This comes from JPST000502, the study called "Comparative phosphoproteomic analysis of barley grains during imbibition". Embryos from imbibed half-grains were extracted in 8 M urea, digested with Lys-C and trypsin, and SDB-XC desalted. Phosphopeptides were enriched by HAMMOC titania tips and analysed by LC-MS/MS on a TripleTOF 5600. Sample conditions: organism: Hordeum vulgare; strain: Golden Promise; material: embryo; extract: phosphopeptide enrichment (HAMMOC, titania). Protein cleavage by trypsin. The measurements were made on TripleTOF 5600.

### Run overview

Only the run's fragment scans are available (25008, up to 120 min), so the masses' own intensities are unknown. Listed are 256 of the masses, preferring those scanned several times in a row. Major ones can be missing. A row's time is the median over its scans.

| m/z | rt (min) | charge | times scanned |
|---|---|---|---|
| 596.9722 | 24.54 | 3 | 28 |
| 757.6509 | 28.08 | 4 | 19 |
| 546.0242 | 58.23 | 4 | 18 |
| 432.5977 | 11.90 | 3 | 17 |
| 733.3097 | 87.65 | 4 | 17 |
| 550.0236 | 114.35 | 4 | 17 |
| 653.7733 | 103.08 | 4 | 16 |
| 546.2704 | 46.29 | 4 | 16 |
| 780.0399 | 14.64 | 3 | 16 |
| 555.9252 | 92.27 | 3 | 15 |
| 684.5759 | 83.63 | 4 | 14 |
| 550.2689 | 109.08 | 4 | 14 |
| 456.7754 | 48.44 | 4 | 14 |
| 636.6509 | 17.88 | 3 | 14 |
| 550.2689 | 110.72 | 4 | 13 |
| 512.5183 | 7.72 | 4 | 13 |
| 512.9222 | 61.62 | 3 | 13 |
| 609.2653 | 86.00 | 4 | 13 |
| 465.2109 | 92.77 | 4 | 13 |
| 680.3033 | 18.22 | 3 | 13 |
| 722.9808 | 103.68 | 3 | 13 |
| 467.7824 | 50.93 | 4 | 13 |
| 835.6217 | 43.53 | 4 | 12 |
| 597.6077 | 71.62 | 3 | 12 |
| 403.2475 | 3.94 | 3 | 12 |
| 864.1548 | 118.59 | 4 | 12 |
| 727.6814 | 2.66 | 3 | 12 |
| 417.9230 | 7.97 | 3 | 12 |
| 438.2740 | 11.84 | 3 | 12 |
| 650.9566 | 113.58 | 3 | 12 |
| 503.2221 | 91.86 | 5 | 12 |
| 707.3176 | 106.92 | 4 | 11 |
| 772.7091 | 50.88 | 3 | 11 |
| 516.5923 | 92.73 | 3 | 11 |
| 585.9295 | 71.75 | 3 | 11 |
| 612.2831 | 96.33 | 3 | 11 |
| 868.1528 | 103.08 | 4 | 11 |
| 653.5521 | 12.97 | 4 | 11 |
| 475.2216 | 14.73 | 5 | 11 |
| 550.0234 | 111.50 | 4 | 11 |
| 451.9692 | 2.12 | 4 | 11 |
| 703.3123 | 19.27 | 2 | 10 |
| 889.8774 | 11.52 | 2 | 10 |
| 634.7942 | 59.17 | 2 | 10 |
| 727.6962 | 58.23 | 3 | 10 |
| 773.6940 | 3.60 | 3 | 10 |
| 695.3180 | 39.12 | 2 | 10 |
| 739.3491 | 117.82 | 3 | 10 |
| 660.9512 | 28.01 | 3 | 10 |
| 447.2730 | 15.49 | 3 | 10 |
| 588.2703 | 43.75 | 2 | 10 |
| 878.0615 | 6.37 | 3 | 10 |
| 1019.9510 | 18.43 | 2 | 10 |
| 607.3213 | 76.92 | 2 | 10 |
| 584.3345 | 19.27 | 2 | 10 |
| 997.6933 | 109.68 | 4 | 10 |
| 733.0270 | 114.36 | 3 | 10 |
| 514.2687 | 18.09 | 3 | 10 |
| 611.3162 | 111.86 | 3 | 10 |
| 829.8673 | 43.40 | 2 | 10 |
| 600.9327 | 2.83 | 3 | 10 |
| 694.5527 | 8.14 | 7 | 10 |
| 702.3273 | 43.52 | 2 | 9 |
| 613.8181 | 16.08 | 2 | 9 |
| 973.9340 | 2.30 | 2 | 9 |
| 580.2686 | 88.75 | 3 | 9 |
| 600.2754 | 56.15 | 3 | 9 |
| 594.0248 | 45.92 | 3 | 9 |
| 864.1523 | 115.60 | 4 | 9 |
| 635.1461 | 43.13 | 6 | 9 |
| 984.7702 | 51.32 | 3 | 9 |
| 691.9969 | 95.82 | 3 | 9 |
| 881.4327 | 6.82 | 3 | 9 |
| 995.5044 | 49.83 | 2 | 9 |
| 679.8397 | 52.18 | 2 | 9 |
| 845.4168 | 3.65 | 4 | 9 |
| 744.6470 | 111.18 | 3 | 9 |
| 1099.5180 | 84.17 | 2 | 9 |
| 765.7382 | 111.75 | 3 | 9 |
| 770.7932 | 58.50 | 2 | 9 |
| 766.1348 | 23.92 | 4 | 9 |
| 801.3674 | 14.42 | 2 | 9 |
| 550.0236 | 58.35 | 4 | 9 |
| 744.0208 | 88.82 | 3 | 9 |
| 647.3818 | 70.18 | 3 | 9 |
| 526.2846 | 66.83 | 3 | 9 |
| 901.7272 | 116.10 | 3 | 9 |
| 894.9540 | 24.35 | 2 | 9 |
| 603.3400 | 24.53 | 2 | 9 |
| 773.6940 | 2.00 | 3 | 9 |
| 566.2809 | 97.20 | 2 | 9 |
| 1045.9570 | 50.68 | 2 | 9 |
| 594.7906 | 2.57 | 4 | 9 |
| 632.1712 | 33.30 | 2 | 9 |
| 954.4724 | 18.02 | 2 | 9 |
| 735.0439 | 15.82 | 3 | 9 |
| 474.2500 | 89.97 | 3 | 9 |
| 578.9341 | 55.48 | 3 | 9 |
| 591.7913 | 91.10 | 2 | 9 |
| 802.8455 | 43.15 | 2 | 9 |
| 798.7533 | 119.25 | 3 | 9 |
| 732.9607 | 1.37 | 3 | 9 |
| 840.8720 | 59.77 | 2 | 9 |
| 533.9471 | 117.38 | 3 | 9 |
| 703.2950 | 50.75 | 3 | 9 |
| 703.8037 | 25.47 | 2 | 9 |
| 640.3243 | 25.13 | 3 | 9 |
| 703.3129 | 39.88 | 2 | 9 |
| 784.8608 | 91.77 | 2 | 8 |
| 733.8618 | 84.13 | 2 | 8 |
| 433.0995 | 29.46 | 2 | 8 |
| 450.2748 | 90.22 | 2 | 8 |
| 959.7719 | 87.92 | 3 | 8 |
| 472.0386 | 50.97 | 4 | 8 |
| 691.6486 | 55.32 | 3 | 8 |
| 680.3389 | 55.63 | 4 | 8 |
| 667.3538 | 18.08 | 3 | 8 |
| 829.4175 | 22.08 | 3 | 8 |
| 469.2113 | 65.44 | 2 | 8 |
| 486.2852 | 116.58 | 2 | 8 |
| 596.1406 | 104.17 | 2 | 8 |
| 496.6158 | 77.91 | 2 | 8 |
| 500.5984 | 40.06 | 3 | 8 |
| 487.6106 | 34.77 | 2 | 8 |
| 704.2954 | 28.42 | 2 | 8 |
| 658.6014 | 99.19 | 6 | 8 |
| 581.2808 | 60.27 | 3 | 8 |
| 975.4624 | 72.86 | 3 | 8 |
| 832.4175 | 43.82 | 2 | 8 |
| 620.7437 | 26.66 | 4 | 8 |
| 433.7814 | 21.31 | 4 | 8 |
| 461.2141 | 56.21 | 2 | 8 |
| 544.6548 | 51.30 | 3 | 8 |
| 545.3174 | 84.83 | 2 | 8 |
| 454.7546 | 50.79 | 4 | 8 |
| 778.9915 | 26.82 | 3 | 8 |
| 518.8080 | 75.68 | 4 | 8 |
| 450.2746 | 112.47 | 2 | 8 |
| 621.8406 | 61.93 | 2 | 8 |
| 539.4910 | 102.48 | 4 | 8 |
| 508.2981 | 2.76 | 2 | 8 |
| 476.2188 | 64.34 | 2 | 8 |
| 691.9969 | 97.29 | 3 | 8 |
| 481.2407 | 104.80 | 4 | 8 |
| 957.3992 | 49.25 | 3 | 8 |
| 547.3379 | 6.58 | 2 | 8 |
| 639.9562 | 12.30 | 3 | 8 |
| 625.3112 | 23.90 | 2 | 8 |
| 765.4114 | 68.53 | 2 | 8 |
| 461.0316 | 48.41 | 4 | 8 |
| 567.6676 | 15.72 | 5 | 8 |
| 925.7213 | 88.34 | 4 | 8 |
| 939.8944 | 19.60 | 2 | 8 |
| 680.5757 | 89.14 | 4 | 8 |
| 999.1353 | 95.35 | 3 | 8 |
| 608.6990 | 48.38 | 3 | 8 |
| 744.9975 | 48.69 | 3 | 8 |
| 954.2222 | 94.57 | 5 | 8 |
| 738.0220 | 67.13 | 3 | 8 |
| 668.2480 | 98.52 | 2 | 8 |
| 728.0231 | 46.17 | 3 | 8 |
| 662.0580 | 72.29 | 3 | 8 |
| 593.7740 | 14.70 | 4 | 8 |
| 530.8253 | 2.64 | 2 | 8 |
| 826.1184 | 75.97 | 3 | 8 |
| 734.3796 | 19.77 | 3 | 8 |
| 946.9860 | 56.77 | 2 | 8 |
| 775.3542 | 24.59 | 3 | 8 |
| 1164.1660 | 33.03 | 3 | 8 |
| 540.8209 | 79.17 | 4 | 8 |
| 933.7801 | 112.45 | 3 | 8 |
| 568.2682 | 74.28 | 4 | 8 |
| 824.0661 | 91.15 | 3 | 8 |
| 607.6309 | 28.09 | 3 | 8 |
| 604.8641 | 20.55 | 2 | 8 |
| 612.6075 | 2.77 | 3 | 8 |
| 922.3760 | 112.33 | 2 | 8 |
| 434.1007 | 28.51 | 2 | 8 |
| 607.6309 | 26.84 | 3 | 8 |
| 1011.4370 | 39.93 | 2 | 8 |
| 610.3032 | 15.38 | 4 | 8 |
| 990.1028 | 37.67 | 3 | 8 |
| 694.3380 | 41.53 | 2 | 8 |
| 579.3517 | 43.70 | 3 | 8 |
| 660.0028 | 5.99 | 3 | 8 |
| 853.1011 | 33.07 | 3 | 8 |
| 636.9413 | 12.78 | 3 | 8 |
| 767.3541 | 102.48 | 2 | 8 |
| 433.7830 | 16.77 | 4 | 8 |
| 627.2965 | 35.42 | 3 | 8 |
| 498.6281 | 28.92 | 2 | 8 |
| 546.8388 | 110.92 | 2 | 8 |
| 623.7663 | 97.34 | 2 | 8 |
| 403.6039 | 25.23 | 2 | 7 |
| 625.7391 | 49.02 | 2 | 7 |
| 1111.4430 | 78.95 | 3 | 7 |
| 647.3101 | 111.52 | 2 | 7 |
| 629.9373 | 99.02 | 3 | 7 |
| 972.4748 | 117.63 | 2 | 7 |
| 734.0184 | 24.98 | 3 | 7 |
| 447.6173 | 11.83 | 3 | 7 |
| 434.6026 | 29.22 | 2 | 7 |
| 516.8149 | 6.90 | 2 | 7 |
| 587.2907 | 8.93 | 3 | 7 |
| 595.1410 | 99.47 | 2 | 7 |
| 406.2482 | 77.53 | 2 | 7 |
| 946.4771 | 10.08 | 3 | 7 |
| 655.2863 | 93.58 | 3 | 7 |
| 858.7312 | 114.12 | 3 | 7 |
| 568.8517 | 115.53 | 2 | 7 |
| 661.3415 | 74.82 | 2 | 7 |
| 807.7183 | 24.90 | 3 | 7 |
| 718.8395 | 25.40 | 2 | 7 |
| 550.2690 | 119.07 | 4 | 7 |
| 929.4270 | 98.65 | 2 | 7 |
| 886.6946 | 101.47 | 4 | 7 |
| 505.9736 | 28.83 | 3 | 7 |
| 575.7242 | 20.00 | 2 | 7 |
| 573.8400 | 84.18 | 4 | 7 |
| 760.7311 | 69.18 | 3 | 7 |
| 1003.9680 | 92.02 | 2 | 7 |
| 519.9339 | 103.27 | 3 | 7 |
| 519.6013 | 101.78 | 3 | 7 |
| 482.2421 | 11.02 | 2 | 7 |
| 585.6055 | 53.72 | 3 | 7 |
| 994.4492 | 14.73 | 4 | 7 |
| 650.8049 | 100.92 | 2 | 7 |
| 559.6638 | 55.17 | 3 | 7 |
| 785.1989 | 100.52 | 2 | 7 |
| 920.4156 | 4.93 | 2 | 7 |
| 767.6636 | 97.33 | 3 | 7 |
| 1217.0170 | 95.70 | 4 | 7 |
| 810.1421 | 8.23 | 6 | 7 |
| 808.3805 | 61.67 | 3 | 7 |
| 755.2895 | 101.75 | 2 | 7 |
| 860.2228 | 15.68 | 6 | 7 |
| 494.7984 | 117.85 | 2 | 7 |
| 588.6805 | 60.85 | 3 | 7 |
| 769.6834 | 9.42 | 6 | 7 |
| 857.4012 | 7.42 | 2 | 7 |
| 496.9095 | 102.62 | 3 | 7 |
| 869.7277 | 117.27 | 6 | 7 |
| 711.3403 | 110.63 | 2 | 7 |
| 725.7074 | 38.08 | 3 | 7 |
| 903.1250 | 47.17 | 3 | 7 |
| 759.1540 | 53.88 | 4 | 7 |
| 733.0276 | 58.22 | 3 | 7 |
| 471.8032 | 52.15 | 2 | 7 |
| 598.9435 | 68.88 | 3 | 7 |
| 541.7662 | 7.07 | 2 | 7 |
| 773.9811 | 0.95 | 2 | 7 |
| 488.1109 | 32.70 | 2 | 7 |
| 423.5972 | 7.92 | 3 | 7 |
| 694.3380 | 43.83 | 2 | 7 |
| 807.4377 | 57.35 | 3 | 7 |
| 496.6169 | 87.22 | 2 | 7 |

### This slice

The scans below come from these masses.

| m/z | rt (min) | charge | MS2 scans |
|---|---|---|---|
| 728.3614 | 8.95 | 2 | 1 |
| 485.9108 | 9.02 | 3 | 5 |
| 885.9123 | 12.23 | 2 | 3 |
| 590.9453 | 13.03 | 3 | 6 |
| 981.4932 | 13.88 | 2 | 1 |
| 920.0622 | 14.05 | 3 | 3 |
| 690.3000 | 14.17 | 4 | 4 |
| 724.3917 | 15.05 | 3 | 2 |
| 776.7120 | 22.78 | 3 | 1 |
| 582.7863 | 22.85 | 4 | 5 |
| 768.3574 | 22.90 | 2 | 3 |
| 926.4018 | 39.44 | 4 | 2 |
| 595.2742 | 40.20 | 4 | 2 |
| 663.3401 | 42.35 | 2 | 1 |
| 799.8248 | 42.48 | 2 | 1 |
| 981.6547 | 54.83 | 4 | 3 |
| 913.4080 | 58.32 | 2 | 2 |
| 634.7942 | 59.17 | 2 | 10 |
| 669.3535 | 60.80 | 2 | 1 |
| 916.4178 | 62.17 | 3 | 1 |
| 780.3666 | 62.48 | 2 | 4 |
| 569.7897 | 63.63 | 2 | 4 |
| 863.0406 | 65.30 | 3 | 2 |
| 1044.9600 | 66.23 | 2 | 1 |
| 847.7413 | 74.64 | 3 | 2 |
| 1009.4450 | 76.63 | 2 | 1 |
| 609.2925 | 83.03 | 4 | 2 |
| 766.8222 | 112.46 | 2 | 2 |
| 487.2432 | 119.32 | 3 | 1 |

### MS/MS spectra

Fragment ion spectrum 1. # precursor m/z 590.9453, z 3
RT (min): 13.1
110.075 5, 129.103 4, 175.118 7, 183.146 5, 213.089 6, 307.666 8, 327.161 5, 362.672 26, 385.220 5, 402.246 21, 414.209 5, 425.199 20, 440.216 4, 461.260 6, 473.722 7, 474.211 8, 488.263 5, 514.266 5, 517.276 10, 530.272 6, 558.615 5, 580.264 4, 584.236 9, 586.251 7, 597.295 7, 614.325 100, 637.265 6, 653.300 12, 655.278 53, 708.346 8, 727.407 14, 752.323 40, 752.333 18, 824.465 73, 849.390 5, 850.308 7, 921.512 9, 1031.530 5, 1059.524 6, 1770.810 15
Possible peptides:
1. AGERGDS[Phospho]PPPLPDNLR, probability 99%
Interpreted peaks:
  175.12 y1
  402.25 y3
  517.28 y4
  614.33 y5
  307.67 y5 2+
  727.41 y6
  824.47 y7
  921.51 y8
  461.26 y8 2+
  414.21 b4
  586.25 b6
  850.31 b8
  385.22 y3-NH3
  597.30 y5-NH3
  655.28 b7-H3PO4
  752.33 b8-H3PO4
  849.39 b9-H3PO4
  425.20 b9-H3PO4 2+
  473.72 b10-H3PO4 2+
  1059.52 b11-H3PO4
  530.27 b11-H3PO4 2+
  1770.81 precursor
  440.22 internal-LPDN

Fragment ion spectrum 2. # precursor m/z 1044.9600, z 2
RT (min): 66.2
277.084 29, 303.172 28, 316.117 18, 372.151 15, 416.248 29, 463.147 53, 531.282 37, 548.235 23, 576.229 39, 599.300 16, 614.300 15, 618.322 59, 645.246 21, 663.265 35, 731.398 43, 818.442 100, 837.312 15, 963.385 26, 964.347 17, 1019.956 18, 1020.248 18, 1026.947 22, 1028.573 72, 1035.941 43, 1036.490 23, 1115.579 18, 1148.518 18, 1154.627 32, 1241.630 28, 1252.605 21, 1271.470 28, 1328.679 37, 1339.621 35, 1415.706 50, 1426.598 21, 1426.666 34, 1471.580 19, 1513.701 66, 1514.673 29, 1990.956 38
Possible peptides:
1. ADEM[Oxidation]ISSSGS[Phospho]PLSLSDLQR, probability 98%
Interpreted peaks:
  303.17 y2
  531.28 y4
  618.32 y5
  731.40 y6
  818.44 y7
  1028.57 y9
  1252.61 y11
  1339.62 y12
  1426.67 y13
  1513.70 y14
  316.12 b3
  463.15 b4
  576.23 b5
  663.27 b6
  1271.47 b12
  1471.58 b14
  1154.63 y11-H3PO4
  1241.63 y12-H3PO4
  1328.68 y13-H3PO4
  1415.71 y14-H3PO4
  645.25 b6-H2O
  963.39 b10-H3PO4
  548.24 a5
  1035.94 precursor-H2O 2+
  277.08 internal-EM[Oxidation]

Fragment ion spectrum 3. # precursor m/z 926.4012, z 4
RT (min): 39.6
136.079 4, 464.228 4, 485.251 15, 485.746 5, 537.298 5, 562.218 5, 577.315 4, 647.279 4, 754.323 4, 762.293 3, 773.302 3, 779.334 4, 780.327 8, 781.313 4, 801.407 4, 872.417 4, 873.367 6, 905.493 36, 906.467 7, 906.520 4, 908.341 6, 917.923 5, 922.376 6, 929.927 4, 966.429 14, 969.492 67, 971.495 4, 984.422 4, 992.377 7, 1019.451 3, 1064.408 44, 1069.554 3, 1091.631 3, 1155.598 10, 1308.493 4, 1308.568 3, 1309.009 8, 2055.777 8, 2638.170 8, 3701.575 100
Possible peptides:
1. ADAAEARS[Phospho]PDPHDLSDDPDYADAASVPASIHAAM[Oxidation]R at M+1, probability 60%
Interpreted peaks:
  464.23 y4
  801.41 y7
  969.49 y9
  485.25 y9 2+
  1155.60 y11
  929.93 y18 2+
  2638.17 y25
  1064.41 b10
  922.38 b17 2+
  2055.78 b19
  905.49 y9-CH4SO
  872.42 y17-H2O 2+
  966.43 b10-H3PO4
  873.37 b17-H3PO4 2+
  1308.49 b25-H2O 2+
  1309.01 b25-NH3 2+
  3701.58 precursor
  562.22 internal-PDYAD

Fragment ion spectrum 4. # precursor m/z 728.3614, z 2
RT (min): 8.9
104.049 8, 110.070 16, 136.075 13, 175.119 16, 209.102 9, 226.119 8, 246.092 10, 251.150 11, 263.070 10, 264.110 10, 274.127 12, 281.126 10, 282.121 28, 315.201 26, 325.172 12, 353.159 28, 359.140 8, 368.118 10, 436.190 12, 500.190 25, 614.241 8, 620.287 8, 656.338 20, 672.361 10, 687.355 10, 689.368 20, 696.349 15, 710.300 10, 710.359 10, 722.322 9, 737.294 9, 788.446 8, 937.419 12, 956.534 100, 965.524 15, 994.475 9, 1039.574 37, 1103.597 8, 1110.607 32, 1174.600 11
Possible peptides:
1. SGHAM[Oxidation]PAVGLGTWR, probability 99%
Interpreted peaks:
  175.12 y1
  689.37 y6
  788.45 y7
  956.53 y9
  1174.60 y11
  656.34 y12 2+
  282.12 b3
  353.16 b4
  500.19 b5
  994.48 b11
  1039.57 y10-CH4SO
  1110.61 y11-CH4SO
  264.11 b3-H2O
  209.10 internal-HA
  110.07 imm H

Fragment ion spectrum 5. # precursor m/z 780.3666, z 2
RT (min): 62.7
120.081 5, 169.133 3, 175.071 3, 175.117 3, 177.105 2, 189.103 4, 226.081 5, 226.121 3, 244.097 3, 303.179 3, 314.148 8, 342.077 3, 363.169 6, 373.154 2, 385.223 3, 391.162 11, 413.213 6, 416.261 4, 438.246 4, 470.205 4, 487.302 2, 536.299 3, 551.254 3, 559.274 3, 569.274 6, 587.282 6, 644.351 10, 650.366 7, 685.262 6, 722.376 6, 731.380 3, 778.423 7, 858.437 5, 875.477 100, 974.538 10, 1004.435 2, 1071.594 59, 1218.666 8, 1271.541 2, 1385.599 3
Possible peptides:
1. SSS[Phospho]FPVPQYALQR, probability 95%
Interpreted peaks:
  175.12 y1
  303.18 y2
  416.26 y3
  487.30 y4
  650.37 y5
  778.42 y6
  875.48 y7
  438.25 y7 2+
  974.54 y8
  1071.59 y9
  536.30 y9 2+
  1218.67 y10
  175.07 b2
  685.26 b6
  1385.60 b12
  858.44 y7-NH3
  644.35 y11-H3PO4 2+
  244.10 b3-H3PO4
  391.16 b4-H3PO4
  587.28 b6-H3PO4
  731.38 precursor-H3PO4 2+
  226.12 internal-PQ
  363.17 internal-QYA
  120.08 imm F

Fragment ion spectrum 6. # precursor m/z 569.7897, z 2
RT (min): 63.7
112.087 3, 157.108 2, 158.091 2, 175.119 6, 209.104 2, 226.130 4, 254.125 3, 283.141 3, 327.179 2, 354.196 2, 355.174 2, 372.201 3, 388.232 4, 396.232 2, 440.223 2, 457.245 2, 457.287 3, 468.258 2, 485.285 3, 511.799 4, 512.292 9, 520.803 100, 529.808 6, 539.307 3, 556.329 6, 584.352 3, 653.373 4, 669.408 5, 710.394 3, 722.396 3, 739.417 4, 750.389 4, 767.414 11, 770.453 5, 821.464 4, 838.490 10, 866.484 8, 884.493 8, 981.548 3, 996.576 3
Possible peptides:
1. RNTLVS[Phospho]GGVR, probability 99%
Interpreted peaks:
  175.12 y1
  388.23 y4
  372.20 b3
  485.29 b4
  584.35 b5
  157.11 y1-H2O
  158.09 y1-NH3
  556.33 y6-H3PO4
  669.41 y7-H3PO4
  770.45 y8-H3PO4
  884.49 y9-H3PO4
  254.13 b2-NH3
  355.17 b3-NH3
  468.26 b4-NH3
  653.37 b6-H3PO4
  710.39 b7-H3PO4
  767.41 b8-H3PO4
  866.48 b9-H3PO4
  457.29 a4
  520.80 precursor-H3PO4 2+
  112.09 imm R-NH3

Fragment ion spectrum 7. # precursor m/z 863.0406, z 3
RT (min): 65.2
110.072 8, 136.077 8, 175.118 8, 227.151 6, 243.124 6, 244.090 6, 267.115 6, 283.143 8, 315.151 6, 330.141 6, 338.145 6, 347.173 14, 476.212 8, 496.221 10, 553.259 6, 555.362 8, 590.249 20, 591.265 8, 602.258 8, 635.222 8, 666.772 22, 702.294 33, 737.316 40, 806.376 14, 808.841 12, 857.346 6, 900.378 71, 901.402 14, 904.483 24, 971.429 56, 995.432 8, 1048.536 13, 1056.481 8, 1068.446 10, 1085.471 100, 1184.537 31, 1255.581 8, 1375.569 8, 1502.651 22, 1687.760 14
Possible peptides:
1. KLEEHS[Phospho]GDLNEAVNAYFNEGDR, probability 99%
Interpreted peaks:
  175.12 y1
  347.17 y3
  476.21 y4
  590.25 y5
  737.32 y6
  900.38 y7
  971.43 y8
  1085.47 y9
  1184.54 y10
  1255.58 y11
  806.38 y14 2+
  602.26 b10 2+
  666.77 b11 2+
  702.29 b12 2+
  1502.65 b13
  808.84 b14 2+
  1687.76 b15
  330.14 y3-NH3
  1068.45 y9-NH3
  995.43 y18-H3PO4 2+
  553.26 b10-H3PO4 2+
  496.22 internal-NAYF
  110.07 imm H
  136.08 imm Y

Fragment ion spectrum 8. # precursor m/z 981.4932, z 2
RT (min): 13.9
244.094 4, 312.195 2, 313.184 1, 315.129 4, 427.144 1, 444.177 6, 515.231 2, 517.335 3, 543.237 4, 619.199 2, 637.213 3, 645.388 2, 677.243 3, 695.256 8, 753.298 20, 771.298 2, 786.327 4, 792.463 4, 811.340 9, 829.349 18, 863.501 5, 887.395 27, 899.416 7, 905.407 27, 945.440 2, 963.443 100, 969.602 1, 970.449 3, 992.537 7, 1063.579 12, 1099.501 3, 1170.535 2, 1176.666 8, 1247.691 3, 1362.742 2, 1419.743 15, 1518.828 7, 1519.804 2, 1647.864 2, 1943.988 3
Possible peptides:
1. NEAEVGDALAEAFQTGLVK, probability 99%
Interpreted peaks:
  517.34 y5
  645.39 y6
  792.46 y7
  863.50 y8
  992.54 y9
  1063.58 y10
  1176.67 y11
  1247.69 y12
  1362.74 y13
  1419.74 y14
  1518.83 y15
  1647.86 y16
  244.09 b2
  315.13 b3
  444.18 b4
  543.24 b5
  786.33 b8
  899.42 b9
  970.45 b10
  1099.50 b11
  1170.54 b12
  427.14 b4-NH3

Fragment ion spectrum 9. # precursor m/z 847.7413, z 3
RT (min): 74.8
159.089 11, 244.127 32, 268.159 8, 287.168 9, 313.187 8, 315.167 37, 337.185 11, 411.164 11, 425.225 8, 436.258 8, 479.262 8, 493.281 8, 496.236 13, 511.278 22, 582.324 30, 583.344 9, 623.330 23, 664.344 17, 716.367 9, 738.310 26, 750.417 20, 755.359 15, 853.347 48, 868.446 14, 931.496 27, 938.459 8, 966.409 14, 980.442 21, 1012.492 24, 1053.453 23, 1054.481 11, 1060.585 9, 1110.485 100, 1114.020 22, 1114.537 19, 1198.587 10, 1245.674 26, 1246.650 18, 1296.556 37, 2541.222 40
Possible peptides:
1. TAAAPVAPAPAAANAWGSLDANAAS[Phospho]PK, probability 99%
Interpreted peaks:
  411.16 y3
  738.31 y7
  853.35 y8
  1053.45 y10
  1110.49 y11
  1296.56 y12
  980.44 y20 2+
  1114.02 y23 2+
  244.13 b3
  315.17 b4
  511.28 b6
  582.32 b7
  750.42 b9
  1060.59 b13
  1245.67 b15
  313.19 y3-H3PO4
  755.36 y8-H3PO4
  868.45 y9-H3PO4
  1012.49 y11-H3PO4
  1198.59 y12-H3PO4
  493.28 b6-H2O
  2541.22 precursor
  337.19 internal-APAP
  436.26 internal-PVAPA
  479.26 internal-PAPAAA

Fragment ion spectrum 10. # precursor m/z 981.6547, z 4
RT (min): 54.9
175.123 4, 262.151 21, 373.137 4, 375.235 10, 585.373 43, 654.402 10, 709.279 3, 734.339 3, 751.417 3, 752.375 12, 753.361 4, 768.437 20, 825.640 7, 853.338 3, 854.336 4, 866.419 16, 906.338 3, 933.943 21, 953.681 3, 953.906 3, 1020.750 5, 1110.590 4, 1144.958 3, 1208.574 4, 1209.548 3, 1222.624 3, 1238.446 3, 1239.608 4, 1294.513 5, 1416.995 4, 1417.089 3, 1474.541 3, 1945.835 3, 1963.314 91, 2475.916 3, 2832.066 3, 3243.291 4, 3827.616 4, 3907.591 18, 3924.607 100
Possible peptides:
1. ADWDAESHRDDEDYASDHGADDIEDNLNS[Phospho]PLISR, probability 90%
Interpreted peaks:
  262.15 y2
  375.24 y3
  585.37 y5
  752.38 y6
  866.42 y7
  1208.57 y10
  853.34 b14 2+
  654.40 y6-H3PO4
  768.44 y7-H3PO4
  1110.59 y10-H3PO4

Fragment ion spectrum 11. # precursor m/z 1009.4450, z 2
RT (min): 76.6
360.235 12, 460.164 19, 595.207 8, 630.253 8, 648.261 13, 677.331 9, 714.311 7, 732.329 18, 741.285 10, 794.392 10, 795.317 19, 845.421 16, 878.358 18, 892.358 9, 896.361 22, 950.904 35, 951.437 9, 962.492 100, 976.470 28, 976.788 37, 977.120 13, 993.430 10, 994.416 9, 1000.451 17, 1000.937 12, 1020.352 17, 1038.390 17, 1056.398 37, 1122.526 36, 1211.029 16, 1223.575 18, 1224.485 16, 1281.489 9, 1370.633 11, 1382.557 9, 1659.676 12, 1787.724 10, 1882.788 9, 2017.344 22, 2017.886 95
Possible peptides:
1. DDQTSTFTC[Carbamidomethyl]PAGTNYQIV, probability 99%
Interpreted peaks:
  794.39 y7
  962.49 y9
  1122.53 y10
  1223.58 y11
  1370.63 y12
  460.16 b4
  795.32 b7
  896.36 b8
  1056.40 b9
  1224.49 b11
  1281.49 b12
  1382.56 b13
  1659.68 b15
  1787.72 b16
  878.36 b8-H2O
  1038.39 b9-H2O
  1882.79 b17-H2O
  1000.45 precursor-H2O 2+
  1000.94 precursor-NH3 2+
  2017.89 precursor

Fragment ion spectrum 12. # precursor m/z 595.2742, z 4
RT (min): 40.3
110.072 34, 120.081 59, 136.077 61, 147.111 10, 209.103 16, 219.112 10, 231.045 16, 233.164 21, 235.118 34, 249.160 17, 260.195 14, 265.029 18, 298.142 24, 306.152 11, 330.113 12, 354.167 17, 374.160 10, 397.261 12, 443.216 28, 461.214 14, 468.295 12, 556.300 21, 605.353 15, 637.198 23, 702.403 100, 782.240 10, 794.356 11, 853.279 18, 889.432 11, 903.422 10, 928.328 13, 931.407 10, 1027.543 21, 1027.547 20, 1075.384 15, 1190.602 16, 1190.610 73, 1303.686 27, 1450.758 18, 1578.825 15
Possible peptides:
1. DC[Glutathione]LYGAFIYSTHPHAHIK, probability 85%
Interpreted peaks:
  147.11 y1
  260.20 y2
  397.26 y3
  468.30 y4
  605.35 y5
  702.40 y6
  1027.54 y9
  1190.61 y10
  1303.69 y11
  1450.76 y12
  1578.83 y14
  637.20 b3
  928.33 b6
  1075.38 b7
  782.24 b4-H2O
  209.10 internal-HA
  219.11 internal-AF
  235.12 internal-HP
  443.22 internal-HPHA
  556.30 internal-PHAHI
  110.07 imm H
  120.08 imm F
  136.08 imm Y

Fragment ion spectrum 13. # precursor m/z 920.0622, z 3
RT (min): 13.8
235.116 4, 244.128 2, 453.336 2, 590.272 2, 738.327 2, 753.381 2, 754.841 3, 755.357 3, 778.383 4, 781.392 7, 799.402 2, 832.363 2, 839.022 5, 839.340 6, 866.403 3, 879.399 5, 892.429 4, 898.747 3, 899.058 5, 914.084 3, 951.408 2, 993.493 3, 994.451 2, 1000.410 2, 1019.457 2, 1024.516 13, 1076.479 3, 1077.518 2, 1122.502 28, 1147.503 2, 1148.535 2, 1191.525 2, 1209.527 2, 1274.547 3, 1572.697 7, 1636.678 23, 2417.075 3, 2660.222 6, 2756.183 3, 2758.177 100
Possible peptides:
1. SGVPFS[Phospho]PVRDPHM[Oxidation]DM[Oxidation]TNGPATNYR, probability 80%
2. S[Phospho]GVPFSPVRDPHM[Oxidation]DM[Oxidation]TNGPATNYR, probability 5%
Interpreted peaks, assuming the first:
  778.38 y7
  892.43 y8
  993.49 y9
  1636.68 y14
  1209.53 y20 2+
  839.02 y21 3+
  244.13 b3
  1122.50 b10
  1572.70 y14-CH4SO
  2417.08 y21-H3PO4
  753.38 b8-H3PO4
  1024.52 b10-H3PO4
  2758.18 precursor

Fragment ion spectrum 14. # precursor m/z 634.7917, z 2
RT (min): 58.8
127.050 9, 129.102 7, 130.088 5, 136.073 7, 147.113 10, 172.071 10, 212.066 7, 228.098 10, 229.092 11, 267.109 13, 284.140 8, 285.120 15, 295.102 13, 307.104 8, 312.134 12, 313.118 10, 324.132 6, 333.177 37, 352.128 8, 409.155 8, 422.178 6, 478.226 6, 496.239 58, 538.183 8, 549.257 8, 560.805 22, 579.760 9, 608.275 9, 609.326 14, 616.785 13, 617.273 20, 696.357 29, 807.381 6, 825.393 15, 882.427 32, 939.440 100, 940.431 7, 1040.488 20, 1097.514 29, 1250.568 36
Possible peptides:
1. GNGTGGESIYGEK, probability 99%
Interpreted peaks:
  147.11 y1
  333.18 y3
  496.24 y4
  609.33 y5
  696.36 y6
  825.39 y7
  882.43 y8
  939.44 y9
  1040.49 y10
  1097.51 y11
  549.26 y11 2+
  172.07 b2
  229.09 b3
  129.10 y1-H2O
  130.09 y1-NH3
  478.23 y4-H2O
  807.38 y7-H2O
  212.07 b3-NH3
  312.13 b4-H2O
  313.12 b4-NH3
  136.07 imm Y

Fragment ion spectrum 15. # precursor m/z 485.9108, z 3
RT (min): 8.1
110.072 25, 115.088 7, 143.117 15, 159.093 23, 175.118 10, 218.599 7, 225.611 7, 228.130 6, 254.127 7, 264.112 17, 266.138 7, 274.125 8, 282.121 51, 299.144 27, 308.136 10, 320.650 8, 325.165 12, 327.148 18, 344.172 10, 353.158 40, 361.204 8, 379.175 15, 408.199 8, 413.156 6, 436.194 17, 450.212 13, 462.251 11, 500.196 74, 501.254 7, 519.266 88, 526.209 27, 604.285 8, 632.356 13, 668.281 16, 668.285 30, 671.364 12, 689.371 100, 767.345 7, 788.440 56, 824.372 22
Same neutral mass as scan 4, in a different charge state. The peaks in common include that scan's b3, b4, b5, y1, y6 and y7.
Possible peptides:
1. SGHAM[Oxidation]PAVGLGTWR, probability 99%
Interpreted peaks:
  175.12 y1
  361.20 y2
  462.25 y3
  519.27 y4
  632.36 y5
  689.37 y6
  788.44 y7
  282.12 b3
  353.16 b4
  500.20 b5
  668.28 b7
  767.35 b8
  824.37 b9
  344.17 y2-NH3
  501.25 y4-H2O
  671.36 y6-H2O
  264.11 b3-H2O
  436.19 b5-CH4SO
  604.29 b7-CH4SO
  254.13 a3
  110.07 imm H
  159.09 imm W

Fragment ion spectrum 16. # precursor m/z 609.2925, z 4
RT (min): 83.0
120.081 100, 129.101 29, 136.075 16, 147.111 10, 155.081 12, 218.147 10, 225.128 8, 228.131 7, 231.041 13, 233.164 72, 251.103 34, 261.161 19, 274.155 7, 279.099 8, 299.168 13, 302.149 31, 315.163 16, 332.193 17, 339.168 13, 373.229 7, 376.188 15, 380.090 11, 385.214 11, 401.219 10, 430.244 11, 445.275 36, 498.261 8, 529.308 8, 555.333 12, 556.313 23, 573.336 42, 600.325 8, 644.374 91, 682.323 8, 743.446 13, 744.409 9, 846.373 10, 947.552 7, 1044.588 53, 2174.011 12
Possible peptides:
1. FLDYC[Glutathione]DSLKPGFVAQLNAK, probability 85%
Interpreted peaks:
  147.11 y1
  218.15 y2
  332.19 y3
  445.28 y4
  573.34 y5
  644.37 y6
  743.45 y7
  1044.59 y10
  744.41 y14 2+
  2174.01 y17
  261.16 b2
  376.19 b3
  846.37 b12 2+
  129.10 y1-H2O
  315.16 y3-NH3
  556.31 y5-NH3
  233.16 a2
  155.08 internal-PG
  251.10 internal-DY-CO
  279.10 internal-DY
  302.15 internal-PGF
  401.22 internal-PGFV
  430.24 internal-KPGF
  120.08 imm F
  136.08 imm Y

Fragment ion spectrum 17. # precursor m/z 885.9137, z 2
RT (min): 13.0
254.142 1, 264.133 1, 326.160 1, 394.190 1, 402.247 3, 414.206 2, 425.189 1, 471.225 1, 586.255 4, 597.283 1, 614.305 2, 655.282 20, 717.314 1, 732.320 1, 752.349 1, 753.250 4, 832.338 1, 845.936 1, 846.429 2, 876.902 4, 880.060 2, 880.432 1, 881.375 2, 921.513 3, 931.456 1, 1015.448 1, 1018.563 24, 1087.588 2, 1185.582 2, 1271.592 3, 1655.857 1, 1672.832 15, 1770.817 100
Same neutral mass as scan 1, at another charge and at about the same time. Recurring here: scan 1's b4, b6, y3 and y8.
Possible peptides:
1. AGERGDS[Phospho]PPPLPDNLR, probability 90%
Interpreted peaks:
  402.25 y3
  921.51 y8
  1018.56 y9
  1185.58 y10
  414.21 b4
  471.23 b5
  586.26 b6
  753.25 b7
  1087.59 y10-H3PO4
  655.28 b7-H3PO4
  425.19 b9-H3PO4 2+
  1271.59 b13-H3PO4
  876.90 precursor-H2O 2+
  1770.82 precursor

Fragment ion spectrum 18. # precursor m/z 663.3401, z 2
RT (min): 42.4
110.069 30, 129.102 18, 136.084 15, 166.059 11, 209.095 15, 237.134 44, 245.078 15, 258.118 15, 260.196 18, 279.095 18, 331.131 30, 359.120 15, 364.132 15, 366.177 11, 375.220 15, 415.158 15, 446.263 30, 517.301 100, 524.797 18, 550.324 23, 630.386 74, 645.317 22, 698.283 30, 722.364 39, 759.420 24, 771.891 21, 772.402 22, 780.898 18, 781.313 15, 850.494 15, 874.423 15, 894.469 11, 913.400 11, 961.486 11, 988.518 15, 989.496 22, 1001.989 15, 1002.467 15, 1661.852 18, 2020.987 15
Possible peptides:
1. KET[Phospho]KELEALGK, probability 30%
Interpreted peaks:
  517.30 y5
  630.39 y6
  759.42 y7
  129.10 y1-H2O

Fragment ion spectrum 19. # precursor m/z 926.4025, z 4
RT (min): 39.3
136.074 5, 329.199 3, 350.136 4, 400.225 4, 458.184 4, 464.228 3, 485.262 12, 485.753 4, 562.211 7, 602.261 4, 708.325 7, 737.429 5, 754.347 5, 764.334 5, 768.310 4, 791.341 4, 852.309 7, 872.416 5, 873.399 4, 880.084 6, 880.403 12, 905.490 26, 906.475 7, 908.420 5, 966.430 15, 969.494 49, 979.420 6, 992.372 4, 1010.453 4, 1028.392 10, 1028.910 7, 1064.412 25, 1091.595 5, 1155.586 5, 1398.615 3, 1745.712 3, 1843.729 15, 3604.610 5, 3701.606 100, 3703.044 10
Possible peptides:
1. ADAAEARS[Phospho]PDPHDLSDDPDYADAASVPASIHAAM[Oxidation]R at M+1, probability 60%
Interpreted peaks:
  464.23 y4
  969.49 y9
  1155.59 y11
  458.18 b5
  852.31 b8
  1064.41 b10
  1843.73 b17
  1028.39 b19 2+
  400.23 y4-CH4SO
  905.49 y9-CH4SO
  1091.60 y11-CH4SO
  872.42 y17-H2O 2+
  754.35 b8-H3PO4
  966.43 b10-H3PO4
  1745.71 b17-H3PO4
  979.42 b19-H3PO4 2+
  562.21 internal-PDYAD
  136.07 imm Y

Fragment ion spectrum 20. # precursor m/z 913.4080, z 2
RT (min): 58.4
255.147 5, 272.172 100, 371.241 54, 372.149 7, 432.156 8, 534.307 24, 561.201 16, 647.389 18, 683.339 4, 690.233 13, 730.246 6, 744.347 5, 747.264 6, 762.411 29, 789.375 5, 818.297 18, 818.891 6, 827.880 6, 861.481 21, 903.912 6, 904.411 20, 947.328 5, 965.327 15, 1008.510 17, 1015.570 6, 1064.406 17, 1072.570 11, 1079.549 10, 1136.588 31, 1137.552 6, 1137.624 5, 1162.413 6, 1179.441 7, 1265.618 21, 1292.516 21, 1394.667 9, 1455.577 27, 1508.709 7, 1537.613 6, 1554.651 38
Possible peptides:
1. [Acetyl]-M[Oxidation]QNEEGAM[Oxidation]VDLYVPR, probability 99%
Interpreted peaks:
  272.17 y2
  371.24 y3
  534.31 y4
  647.39 y5
  762.41 y6
  861.48 y7
  1008.51 y8
  1079.55 y9
  1136.59 y10
  1265.62 y11
  1394.67 y12
  1508.71 y13
  818.89 y14 2+
  432.16 b3
  561.20 b4
  690.23 b5
  747.26 b6
  818.30 b7
  965.33 b8
  1064.41 b9
  1179.44 b10
  1292.52 b11
  1455.58 b12
  1554.65 b13
  255.15 y2-NH3
  730.25 b6-NH3
  947.33 b8-H2O
  1162.41 b10-NH3
  1537.61 b13-NH3
  904.41 precursor-H2O 2+

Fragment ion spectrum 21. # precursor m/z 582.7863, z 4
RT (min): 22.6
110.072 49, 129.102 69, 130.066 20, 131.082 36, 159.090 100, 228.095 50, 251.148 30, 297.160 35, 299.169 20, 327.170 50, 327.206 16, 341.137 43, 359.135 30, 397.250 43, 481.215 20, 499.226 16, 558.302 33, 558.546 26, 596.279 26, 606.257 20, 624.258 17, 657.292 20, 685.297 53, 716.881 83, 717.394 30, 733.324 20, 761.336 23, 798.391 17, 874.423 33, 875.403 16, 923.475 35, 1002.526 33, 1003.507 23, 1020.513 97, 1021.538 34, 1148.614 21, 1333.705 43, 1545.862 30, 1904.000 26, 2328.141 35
Possible peptides:
1. S[Phospho]ASVGDWIVNAKPTSNSHHLK, probability 65%
2. SAS[Phospho]VGDWIVNAKPTSNSHHLK, probability 25%
Interpreted peaks, assuming the first:
  397.25 y3
  923.48 y8
  1020.51 y9
  1148.61 y10
  1333.71 y12
  716.88 y13 2+
  1545.86 y14
  1904.00 y17
  129.10 y1-H2O
  1002.53 y9-H2O
  1003.51 y9-NH3
  228.10 b3-H3PO4
  327.17 b4-H3PO4
  685.30 b7-H3PO4
  798.39 b8-H3PO4
  251.15 internal-HL
  359.14 internal-GDW
  110.07 imm H
  159.09 imm W

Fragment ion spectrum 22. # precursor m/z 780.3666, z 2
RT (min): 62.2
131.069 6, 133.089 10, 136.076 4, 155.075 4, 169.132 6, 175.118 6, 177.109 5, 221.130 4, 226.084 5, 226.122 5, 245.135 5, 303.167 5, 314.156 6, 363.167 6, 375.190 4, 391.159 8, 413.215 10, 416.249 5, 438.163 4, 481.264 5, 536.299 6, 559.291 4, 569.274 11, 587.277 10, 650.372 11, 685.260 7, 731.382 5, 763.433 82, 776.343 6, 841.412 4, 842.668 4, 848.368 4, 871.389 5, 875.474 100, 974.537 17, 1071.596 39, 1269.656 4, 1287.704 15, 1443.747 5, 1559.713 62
Same precursor as scan 5. Shared peaks include scan 5's b6, y1, y5, y7, y8, y9 and y9 2+.
Possible peptides:
1. SSS[Phospho]FPVPQYALQR, probability 70%
2. S[Phospho]SSFPVPQYALQR, probability 15%
3. SS[Phospho]SFPVPQYALQR, probability 10%
Interpreted peaks, assuming the first:
  175.12 y1
  650.37 y5
  875.47 y7
  974.54 y8
  1071.60 y9
  536.30 y9 2+
  685.26 b6
  1287.70 y11-H3PO4
  391.16 b4-H3PO4
  587.28 b6-H3PO4
  731.38 precursor-H3PO4 2+
  363.17 internal-QYA
  136.08 imm Y

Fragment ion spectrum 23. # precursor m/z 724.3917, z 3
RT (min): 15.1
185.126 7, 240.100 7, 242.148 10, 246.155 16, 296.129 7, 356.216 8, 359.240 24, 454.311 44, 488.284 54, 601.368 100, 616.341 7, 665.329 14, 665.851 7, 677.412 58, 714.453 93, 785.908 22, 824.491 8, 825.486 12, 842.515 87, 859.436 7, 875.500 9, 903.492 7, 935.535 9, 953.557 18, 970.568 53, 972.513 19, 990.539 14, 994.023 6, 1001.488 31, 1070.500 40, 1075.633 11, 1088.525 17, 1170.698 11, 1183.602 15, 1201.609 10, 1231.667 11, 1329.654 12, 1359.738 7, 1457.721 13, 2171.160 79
Possible peptides:
1. LAIRPGS[Phospho]PESLQQLIEIAR, probability 99%
Interpreted peaks:
  246.16 y2
  359.24 y3
  488.28 y4
  601.37 y5
  714.45 y6
  842.52 y7
  970.57 y8
  1170.70 y10
  859.44 y15 2+
  994.02 y17 2+
  185.13 b2
  454.31 b4
  1001.49 b9
  1088.53 b10
  1201.61 b11
  1329.65 b12
  665.33 b12 2+
  1457.72 b13
  785.91 b14 2+
  824.49 y7-H2O
  825.49 y7-NH3
  953.56 y8-NH3
  677.41 b7-H3PO4
  903.49 b9-H3PO4
  990.54 b10-H3PO4
  1070.50 b10-H2O
  1183.60 b11-H2O
  1231.67 b12-H3PO4
  616.34 b12-H3PO4 2+
  1359.74 b13-H3PO4
  2171.16 precursor
  356.22 internal-LIE

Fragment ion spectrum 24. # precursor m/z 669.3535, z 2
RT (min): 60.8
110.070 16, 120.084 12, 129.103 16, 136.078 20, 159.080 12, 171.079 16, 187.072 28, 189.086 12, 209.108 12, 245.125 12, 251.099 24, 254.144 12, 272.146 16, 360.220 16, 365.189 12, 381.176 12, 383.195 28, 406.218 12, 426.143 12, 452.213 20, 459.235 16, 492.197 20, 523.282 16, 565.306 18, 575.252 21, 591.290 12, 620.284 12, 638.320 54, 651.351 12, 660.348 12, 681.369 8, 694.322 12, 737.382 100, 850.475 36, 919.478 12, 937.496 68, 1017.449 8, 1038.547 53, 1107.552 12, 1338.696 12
Possible peptides:
1. EGLTSLVDYNVK, probability 99%
Interpreted peaks:
  360.22 y3
  523.28 y4
  638.32 y5
  737.38 y6
  850.48 y7
  937.50 y8
  1038.55 y9
  187.07 b2
  129.10 y1-H2O
  919.48 y8-H2O
  383.20 b4-H2O
  660.35 precursor-H2O 2+
  189.09 internal-TS
  136.08 imm Y

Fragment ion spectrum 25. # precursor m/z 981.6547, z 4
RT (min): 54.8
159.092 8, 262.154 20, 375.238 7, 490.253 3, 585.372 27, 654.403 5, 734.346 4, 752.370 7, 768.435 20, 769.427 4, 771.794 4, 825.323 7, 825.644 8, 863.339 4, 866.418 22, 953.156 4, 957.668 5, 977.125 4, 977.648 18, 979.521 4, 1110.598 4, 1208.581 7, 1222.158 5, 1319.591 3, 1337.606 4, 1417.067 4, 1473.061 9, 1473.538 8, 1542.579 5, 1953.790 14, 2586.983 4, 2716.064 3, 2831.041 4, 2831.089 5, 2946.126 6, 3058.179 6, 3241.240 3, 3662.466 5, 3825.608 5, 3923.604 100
The same precursor as scan 10 and at about the same time. Recurring here: scan 10's y2, y3, y5, y6, y7 and y10.
Possible peptides:
1. ADWDAESHRDDEDYASDHGADDIEDNLNS[Phospho]PLISR, probability 90%
Interpreted peaks:
  262.15 y2
  375.24 y3
  585.37 y5
  752.37 y6
  866.42 y7
  490.25 y8 2+
  1208.58 y10
  1337.61 y11
  1542.58 b13
  771.79 b13 2+
  825.32 b22 3+
  2586.98 b23
  2716.06 b24
  2831.04 b25
  1473.06 b26 2+
  3058.18 b27
  3662.47 b32
  654.40 y6-H3PO4
  734.35 y6-H2O
  768.44 y7-H3PO4
  1110.60 y10-H3PO4
  1319.59 y11-H2O
  3241.24 b29-H3PO4
  3923.60 precursor
  159.09 imm W

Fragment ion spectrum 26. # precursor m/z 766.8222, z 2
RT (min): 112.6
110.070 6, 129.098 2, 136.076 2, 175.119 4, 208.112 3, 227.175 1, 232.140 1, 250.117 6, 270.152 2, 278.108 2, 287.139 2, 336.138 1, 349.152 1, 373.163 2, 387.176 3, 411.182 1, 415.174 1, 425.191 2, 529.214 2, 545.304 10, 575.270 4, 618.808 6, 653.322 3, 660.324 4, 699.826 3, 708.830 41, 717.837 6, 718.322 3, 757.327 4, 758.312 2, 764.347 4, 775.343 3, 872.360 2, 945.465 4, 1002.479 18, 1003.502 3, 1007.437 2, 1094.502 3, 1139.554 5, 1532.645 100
Possible peptides:
1. [Acetyl]-SS[Phospho]PHGGLDDQIER, probability 75%
2. [Acetyl]-S[Phospho]SPHGGLDDQIER, probability 25%
Interpreted peaks, assuming the first:
  175.12 y1
  545.30 y4
  660.32 y5
  775.34 y6
  945.47 y8
  1002.48 y9
  1139.55 y10
  618.81 y11 2+
  287.14 y2-NH3
  653.32 y12-H3PO4 2+
  717.84 precursor-H3PO4 2+
  758.31 precursor-NH3 2+
  1532.65 precursor
  110.07 imm H

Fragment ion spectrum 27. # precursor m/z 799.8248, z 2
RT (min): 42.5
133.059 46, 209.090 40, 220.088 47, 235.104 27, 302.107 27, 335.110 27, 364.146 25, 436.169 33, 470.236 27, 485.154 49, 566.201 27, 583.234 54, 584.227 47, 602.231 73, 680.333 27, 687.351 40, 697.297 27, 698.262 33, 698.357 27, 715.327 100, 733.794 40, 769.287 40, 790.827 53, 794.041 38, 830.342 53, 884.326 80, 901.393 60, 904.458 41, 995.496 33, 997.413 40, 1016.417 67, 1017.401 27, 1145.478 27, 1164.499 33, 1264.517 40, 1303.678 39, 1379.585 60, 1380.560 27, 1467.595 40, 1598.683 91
Possible peptides:
1. TGDGGDVIDADFTDSN, probability 99%
Interpreted peaks:
  133.06 y1
  436.17 y4
  583.23 y5
  698.26 y6
  769.29 y7
  884.33 y8
  997.41 y9
  602.23 b7
  715.33 b8
  830.34 b9
  901.39 b10
  1016.42 b11
  1264.52 b13
  1379.59 b14
  566.20 y5-NH3
  485.15 b6-H2O
  584.23 b7-H2O
  1145.48 b12-H2O
  790.83 precursor-H2O 2+

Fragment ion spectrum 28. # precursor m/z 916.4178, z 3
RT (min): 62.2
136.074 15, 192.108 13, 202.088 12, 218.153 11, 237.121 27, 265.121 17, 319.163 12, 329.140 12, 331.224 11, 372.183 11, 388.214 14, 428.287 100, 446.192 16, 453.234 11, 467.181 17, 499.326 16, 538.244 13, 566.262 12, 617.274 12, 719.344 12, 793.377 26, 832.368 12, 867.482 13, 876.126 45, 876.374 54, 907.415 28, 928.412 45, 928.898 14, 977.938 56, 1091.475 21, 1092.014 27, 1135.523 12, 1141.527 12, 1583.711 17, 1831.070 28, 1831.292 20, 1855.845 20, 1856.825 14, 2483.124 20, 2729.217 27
Possible peptides:
1. YTSDVNIVSNASC[Glutathione]TTNC[Carbamidomethyl]LAPLAK, probability 30%
Interpreted peaks:
  218.15 y2
  428.29 y4
  499.33 y5
  1583.71 y12
  1855.85 y15
  928.41 y15 2+
  977.94 y16 2+
  2483.12 y21
  265.12 b2
  467.18 b4
  793.38 b7
  876.37 y14-NH3 2+
  237.12 a2
  136.07 imm Y

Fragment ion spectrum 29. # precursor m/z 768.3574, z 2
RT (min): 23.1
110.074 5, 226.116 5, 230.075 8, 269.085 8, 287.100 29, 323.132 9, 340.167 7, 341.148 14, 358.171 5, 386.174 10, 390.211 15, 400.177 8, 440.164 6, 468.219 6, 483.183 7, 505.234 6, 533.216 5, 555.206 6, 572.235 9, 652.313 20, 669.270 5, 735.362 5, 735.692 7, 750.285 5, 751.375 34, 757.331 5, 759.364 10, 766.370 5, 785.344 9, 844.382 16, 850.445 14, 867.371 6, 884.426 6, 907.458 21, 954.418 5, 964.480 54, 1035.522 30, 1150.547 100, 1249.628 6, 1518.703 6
Possible peptides:
1. DNGVDAGGVVFDSGAR, probability 99%
Interpreted peaks:
  390.21 y4
  505.23 y5
  652.31 y6
  751.38 y7
  850.45 y8
  907.46 y9
  964.48 y10
  1035.52 y11
  1150.55 y12
  1249.63 y13
  230.08 b2
  287.10 b3
  386.17 b4
  572.24 b6
  785.34 b9
  884.43 b10
  269.09 b3-H2O
  483.18 b5-H2O
  555.21 b6-NH3
  867.37 b10-NH3
  358.17 a4
  759.36 precursor-H2O 2+

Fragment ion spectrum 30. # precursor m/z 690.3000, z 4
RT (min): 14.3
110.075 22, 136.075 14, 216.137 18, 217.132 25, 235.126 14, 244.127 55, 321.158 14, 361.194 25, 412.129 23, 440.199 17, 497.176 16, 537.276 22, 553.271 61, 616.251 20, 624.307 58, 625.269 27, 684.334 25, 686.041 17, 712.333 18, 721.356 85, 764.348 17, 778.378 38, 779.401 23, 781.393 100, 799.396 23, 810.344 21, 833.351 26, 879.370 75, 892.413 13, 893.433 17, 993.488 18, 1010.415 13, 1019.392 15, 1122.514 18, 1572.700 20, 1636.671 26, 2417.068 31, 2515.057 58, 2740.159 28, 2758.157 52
Possible peptides:
1. SGVPFS[Phospho]PVRDPHM[Oxidation]DM[Oxidation]TNGPATNYR, probability 70%
2. SGVPFSPVRDPHM[Oxidation]DM[Oxidation]T[Phospho]NGPATNYR, probability 20%
Interpreted peaks, assuming the first:
  553.27 y4
  624.31 y5
  721.36 y6
  778.38 y7
  892.41 y8
  993.49 y9
  1636.67 y14
  2515.06 y21
  244.13 b3
  1122.51 b10
  1019.39 b18 2+
  321.16 y2-NH3
  810.34 y14-NH3 2+
  2417.07 y21-H3PO4
  833.35 b8-H2O
  1010.42 b18-H2O 2+
  216.14 a3
  686.04 precursor-NH3 4+
  2758.16 precursor
  497.18 internal-DPHM[Oxidation]
  764.35 internal-PFS[Phospho]PVR
  136.08 imm Y

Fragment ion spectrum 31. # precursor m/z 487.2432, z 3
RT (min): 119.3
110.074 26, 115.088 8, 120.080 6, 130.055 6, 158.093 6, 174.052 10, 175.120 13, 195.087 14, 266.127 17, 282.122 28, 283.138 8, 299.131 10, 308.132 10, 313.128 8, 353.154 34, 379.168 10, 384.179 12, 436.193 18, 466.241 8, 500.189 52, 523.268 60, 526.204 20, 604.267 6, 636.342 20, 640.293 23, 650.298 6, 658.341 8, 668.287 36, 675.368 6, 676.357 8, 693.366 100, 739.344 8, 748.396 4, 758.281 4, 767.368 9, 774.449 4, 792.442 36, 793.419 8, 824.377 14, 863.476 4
Against scan 15, the neutral mass is about 4.00 Da heavier. The peaks in common include scan 15's b3, b4, b5, b7, b9 and y1. Moved by the same mass: scan 15's y3 to 466.24, y4 to 523.27, y5 to 636.34, y6 to 693.37, y7 to 792.44.
Possible peptides:
1. SGHAM[Oxidation]PAVGLGTW[Trp->Kynurenin]R, probability 85%
Interpreted peaks:
  175.12 y1
  466.24 y3
  523.27 y4
  636.34 y5
  693.37 y6
  792.44 y7
  863.48 y8
  658.34 y12 2+
  282.12 b3
  353.15 b4
  500.19 b5
  299.13 b6 2+
  668.29 b7
  384.18 b8 2+
  824.38 b9
  158.09 y1-NH3
  675.37 y6-H2O
  436.19 b5-CH4SO
  640.29 a7
  195.09 internal-GH
  266.13 internal-GHA
  110.07 imm H

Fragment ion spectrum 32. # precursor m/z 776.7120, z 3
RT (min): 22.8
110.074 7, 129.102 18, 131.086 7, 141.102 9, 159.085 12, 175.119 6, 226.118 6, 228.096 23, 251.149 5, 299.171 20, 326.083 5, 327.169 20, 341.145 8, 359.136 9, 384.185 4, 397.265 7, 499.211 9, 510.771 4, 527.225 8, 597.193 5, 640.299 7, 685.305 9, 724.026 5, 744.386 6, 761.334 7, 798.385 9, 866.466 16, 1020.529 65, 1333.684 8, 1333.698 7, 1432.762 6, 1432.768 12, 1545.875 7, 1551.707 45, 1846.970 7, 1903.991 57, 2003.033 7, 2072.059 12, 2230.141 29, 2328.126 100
Possible peptides:
1. S[Phospho]ASVGDWIVNAKPTSNSHHLK, probability 50%
2. SAS[Phospho]VGDWIVNAKPTSNSHHLK, probability 40%
Interpreted peaks, assuming the first:
  1020.53 y9
  510.77 y9 2+
  1333.70 y12
  1432.77 y13
  1545.88 y14
  866.47 y15 2+
  1846.97 y16
  1903.99 y17
  2003.03 y18
  597.19 b6
  129.10 y1-H2O
  2072.06 y19-H2O
  228.10 b3-H3PO4
  327.17 b4-H3PO4
  384.19 b5-H3PO4
  499.21 b6-H3PO4
  685.31 b7-H3PO4
  798.39 b8-H3PO4
  2328.13 precursor
  359.14 internal-GDW
  110.07 imm H

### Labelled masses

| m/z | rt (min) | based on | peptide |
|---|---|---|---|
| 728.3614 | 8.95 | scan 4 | SGHAM[Oxidation]PAVGLGTWR |
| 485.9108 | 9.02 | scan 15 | SGHAM[Oxidation]PAVGLGTWR |
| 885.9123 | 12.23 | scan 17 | AGERGDS[Phospho]PPPLPDNLR |
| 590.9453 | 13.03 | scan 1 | AGERGDS[Phospho]PPPLPDNLR |
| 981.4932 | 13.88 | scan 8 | NEAEVGDALAEAFQTGLVK |
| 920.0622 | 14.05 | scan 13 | SGVPFS[Phospho]PVRDPHM[Oxidation]DM[Oxidation]TNGPATNYR (site uncertain) |
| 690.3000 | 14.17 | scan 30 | SGVPFS[Phospho]PVRDPHM[Oxidation]DM[Oxidation]TNGPATNYR (site uncertain) |
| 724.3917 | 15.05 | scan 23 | LAIRPGS[Phospho]PESLQQLIEIAR |
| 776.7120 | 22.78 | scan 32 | S[Phospho]ASVGDWIVNAKPTSNSHHLK (site uncertain) |
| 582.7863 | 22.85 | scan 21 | S[Phospho]ASVGDWIVNAKPTSNSHHLK (site uncertain) |
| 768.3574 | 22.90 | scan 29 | DNGVDAGGVVFDSGAR |
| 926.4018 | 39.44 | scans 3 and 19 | ADAAEARS[Phospho]PDPHDLSDDPDYADAASVPASIHAAM[Oxidation]R at M+1 (uncertain) |
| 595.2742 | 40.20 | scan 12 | DC[Glutathione]LYGAFIYSTHPHAHIK |
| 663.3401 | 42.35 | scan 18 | KET[Phospho]KELEALGK (only a guess) |
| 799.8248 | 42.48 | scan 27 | TGDGGDVIDADFTDSN |
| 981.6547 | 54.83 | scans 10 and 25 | ADWDAESHRDDEDYASDHGADDIEDNLNS[Phospho]PLISR |
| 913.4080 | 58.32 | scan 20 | [Acetyl]-M[Oxidation]QNEEGAM[Oxidation]VDLYVPR |
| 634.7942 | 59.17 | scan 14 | GNGTGGESIYGEK |
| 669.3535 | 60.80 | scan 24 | EGLTSLVDYNVK |
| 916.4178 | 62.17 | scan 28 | YTSDVNIVSNASC[Glutathione]TTNC[Carbamidomethyl]LAPLAK (only a guess) |
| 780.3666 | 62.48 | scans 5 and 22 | SSS[Phospho]FPVPQYALQR |
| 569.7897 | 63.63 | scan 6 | RNTLVS[Phospho]GGVR |
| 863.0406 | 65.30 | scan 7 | KLEEHS[Phospho]GDLNEAVNAYFNEGDR |
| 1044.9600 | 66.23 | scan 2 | ADEM[Oxidation]ISSSGS[Phospho]PLSLSDLQR |
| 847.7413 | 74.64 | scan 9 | TAAAPVAPAPAAANAWGSLDANAAS[Phospho]PK |
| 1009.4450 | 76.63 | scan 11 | DDQTSTFTC[Carbamidomethyl]PAGTNYQIV |
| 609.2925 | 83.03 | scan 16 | FLDYC[Glutathione]DSLKPGFVAQLNAK |
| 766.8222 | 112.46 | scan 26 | [Acetyl]-SS[Phospho]PHGGLDDQIER (site uncertain) |
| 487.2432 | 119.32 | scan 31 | SGHAM[Oxidation]PAVGLGTW[Trp->Kynurenin]R |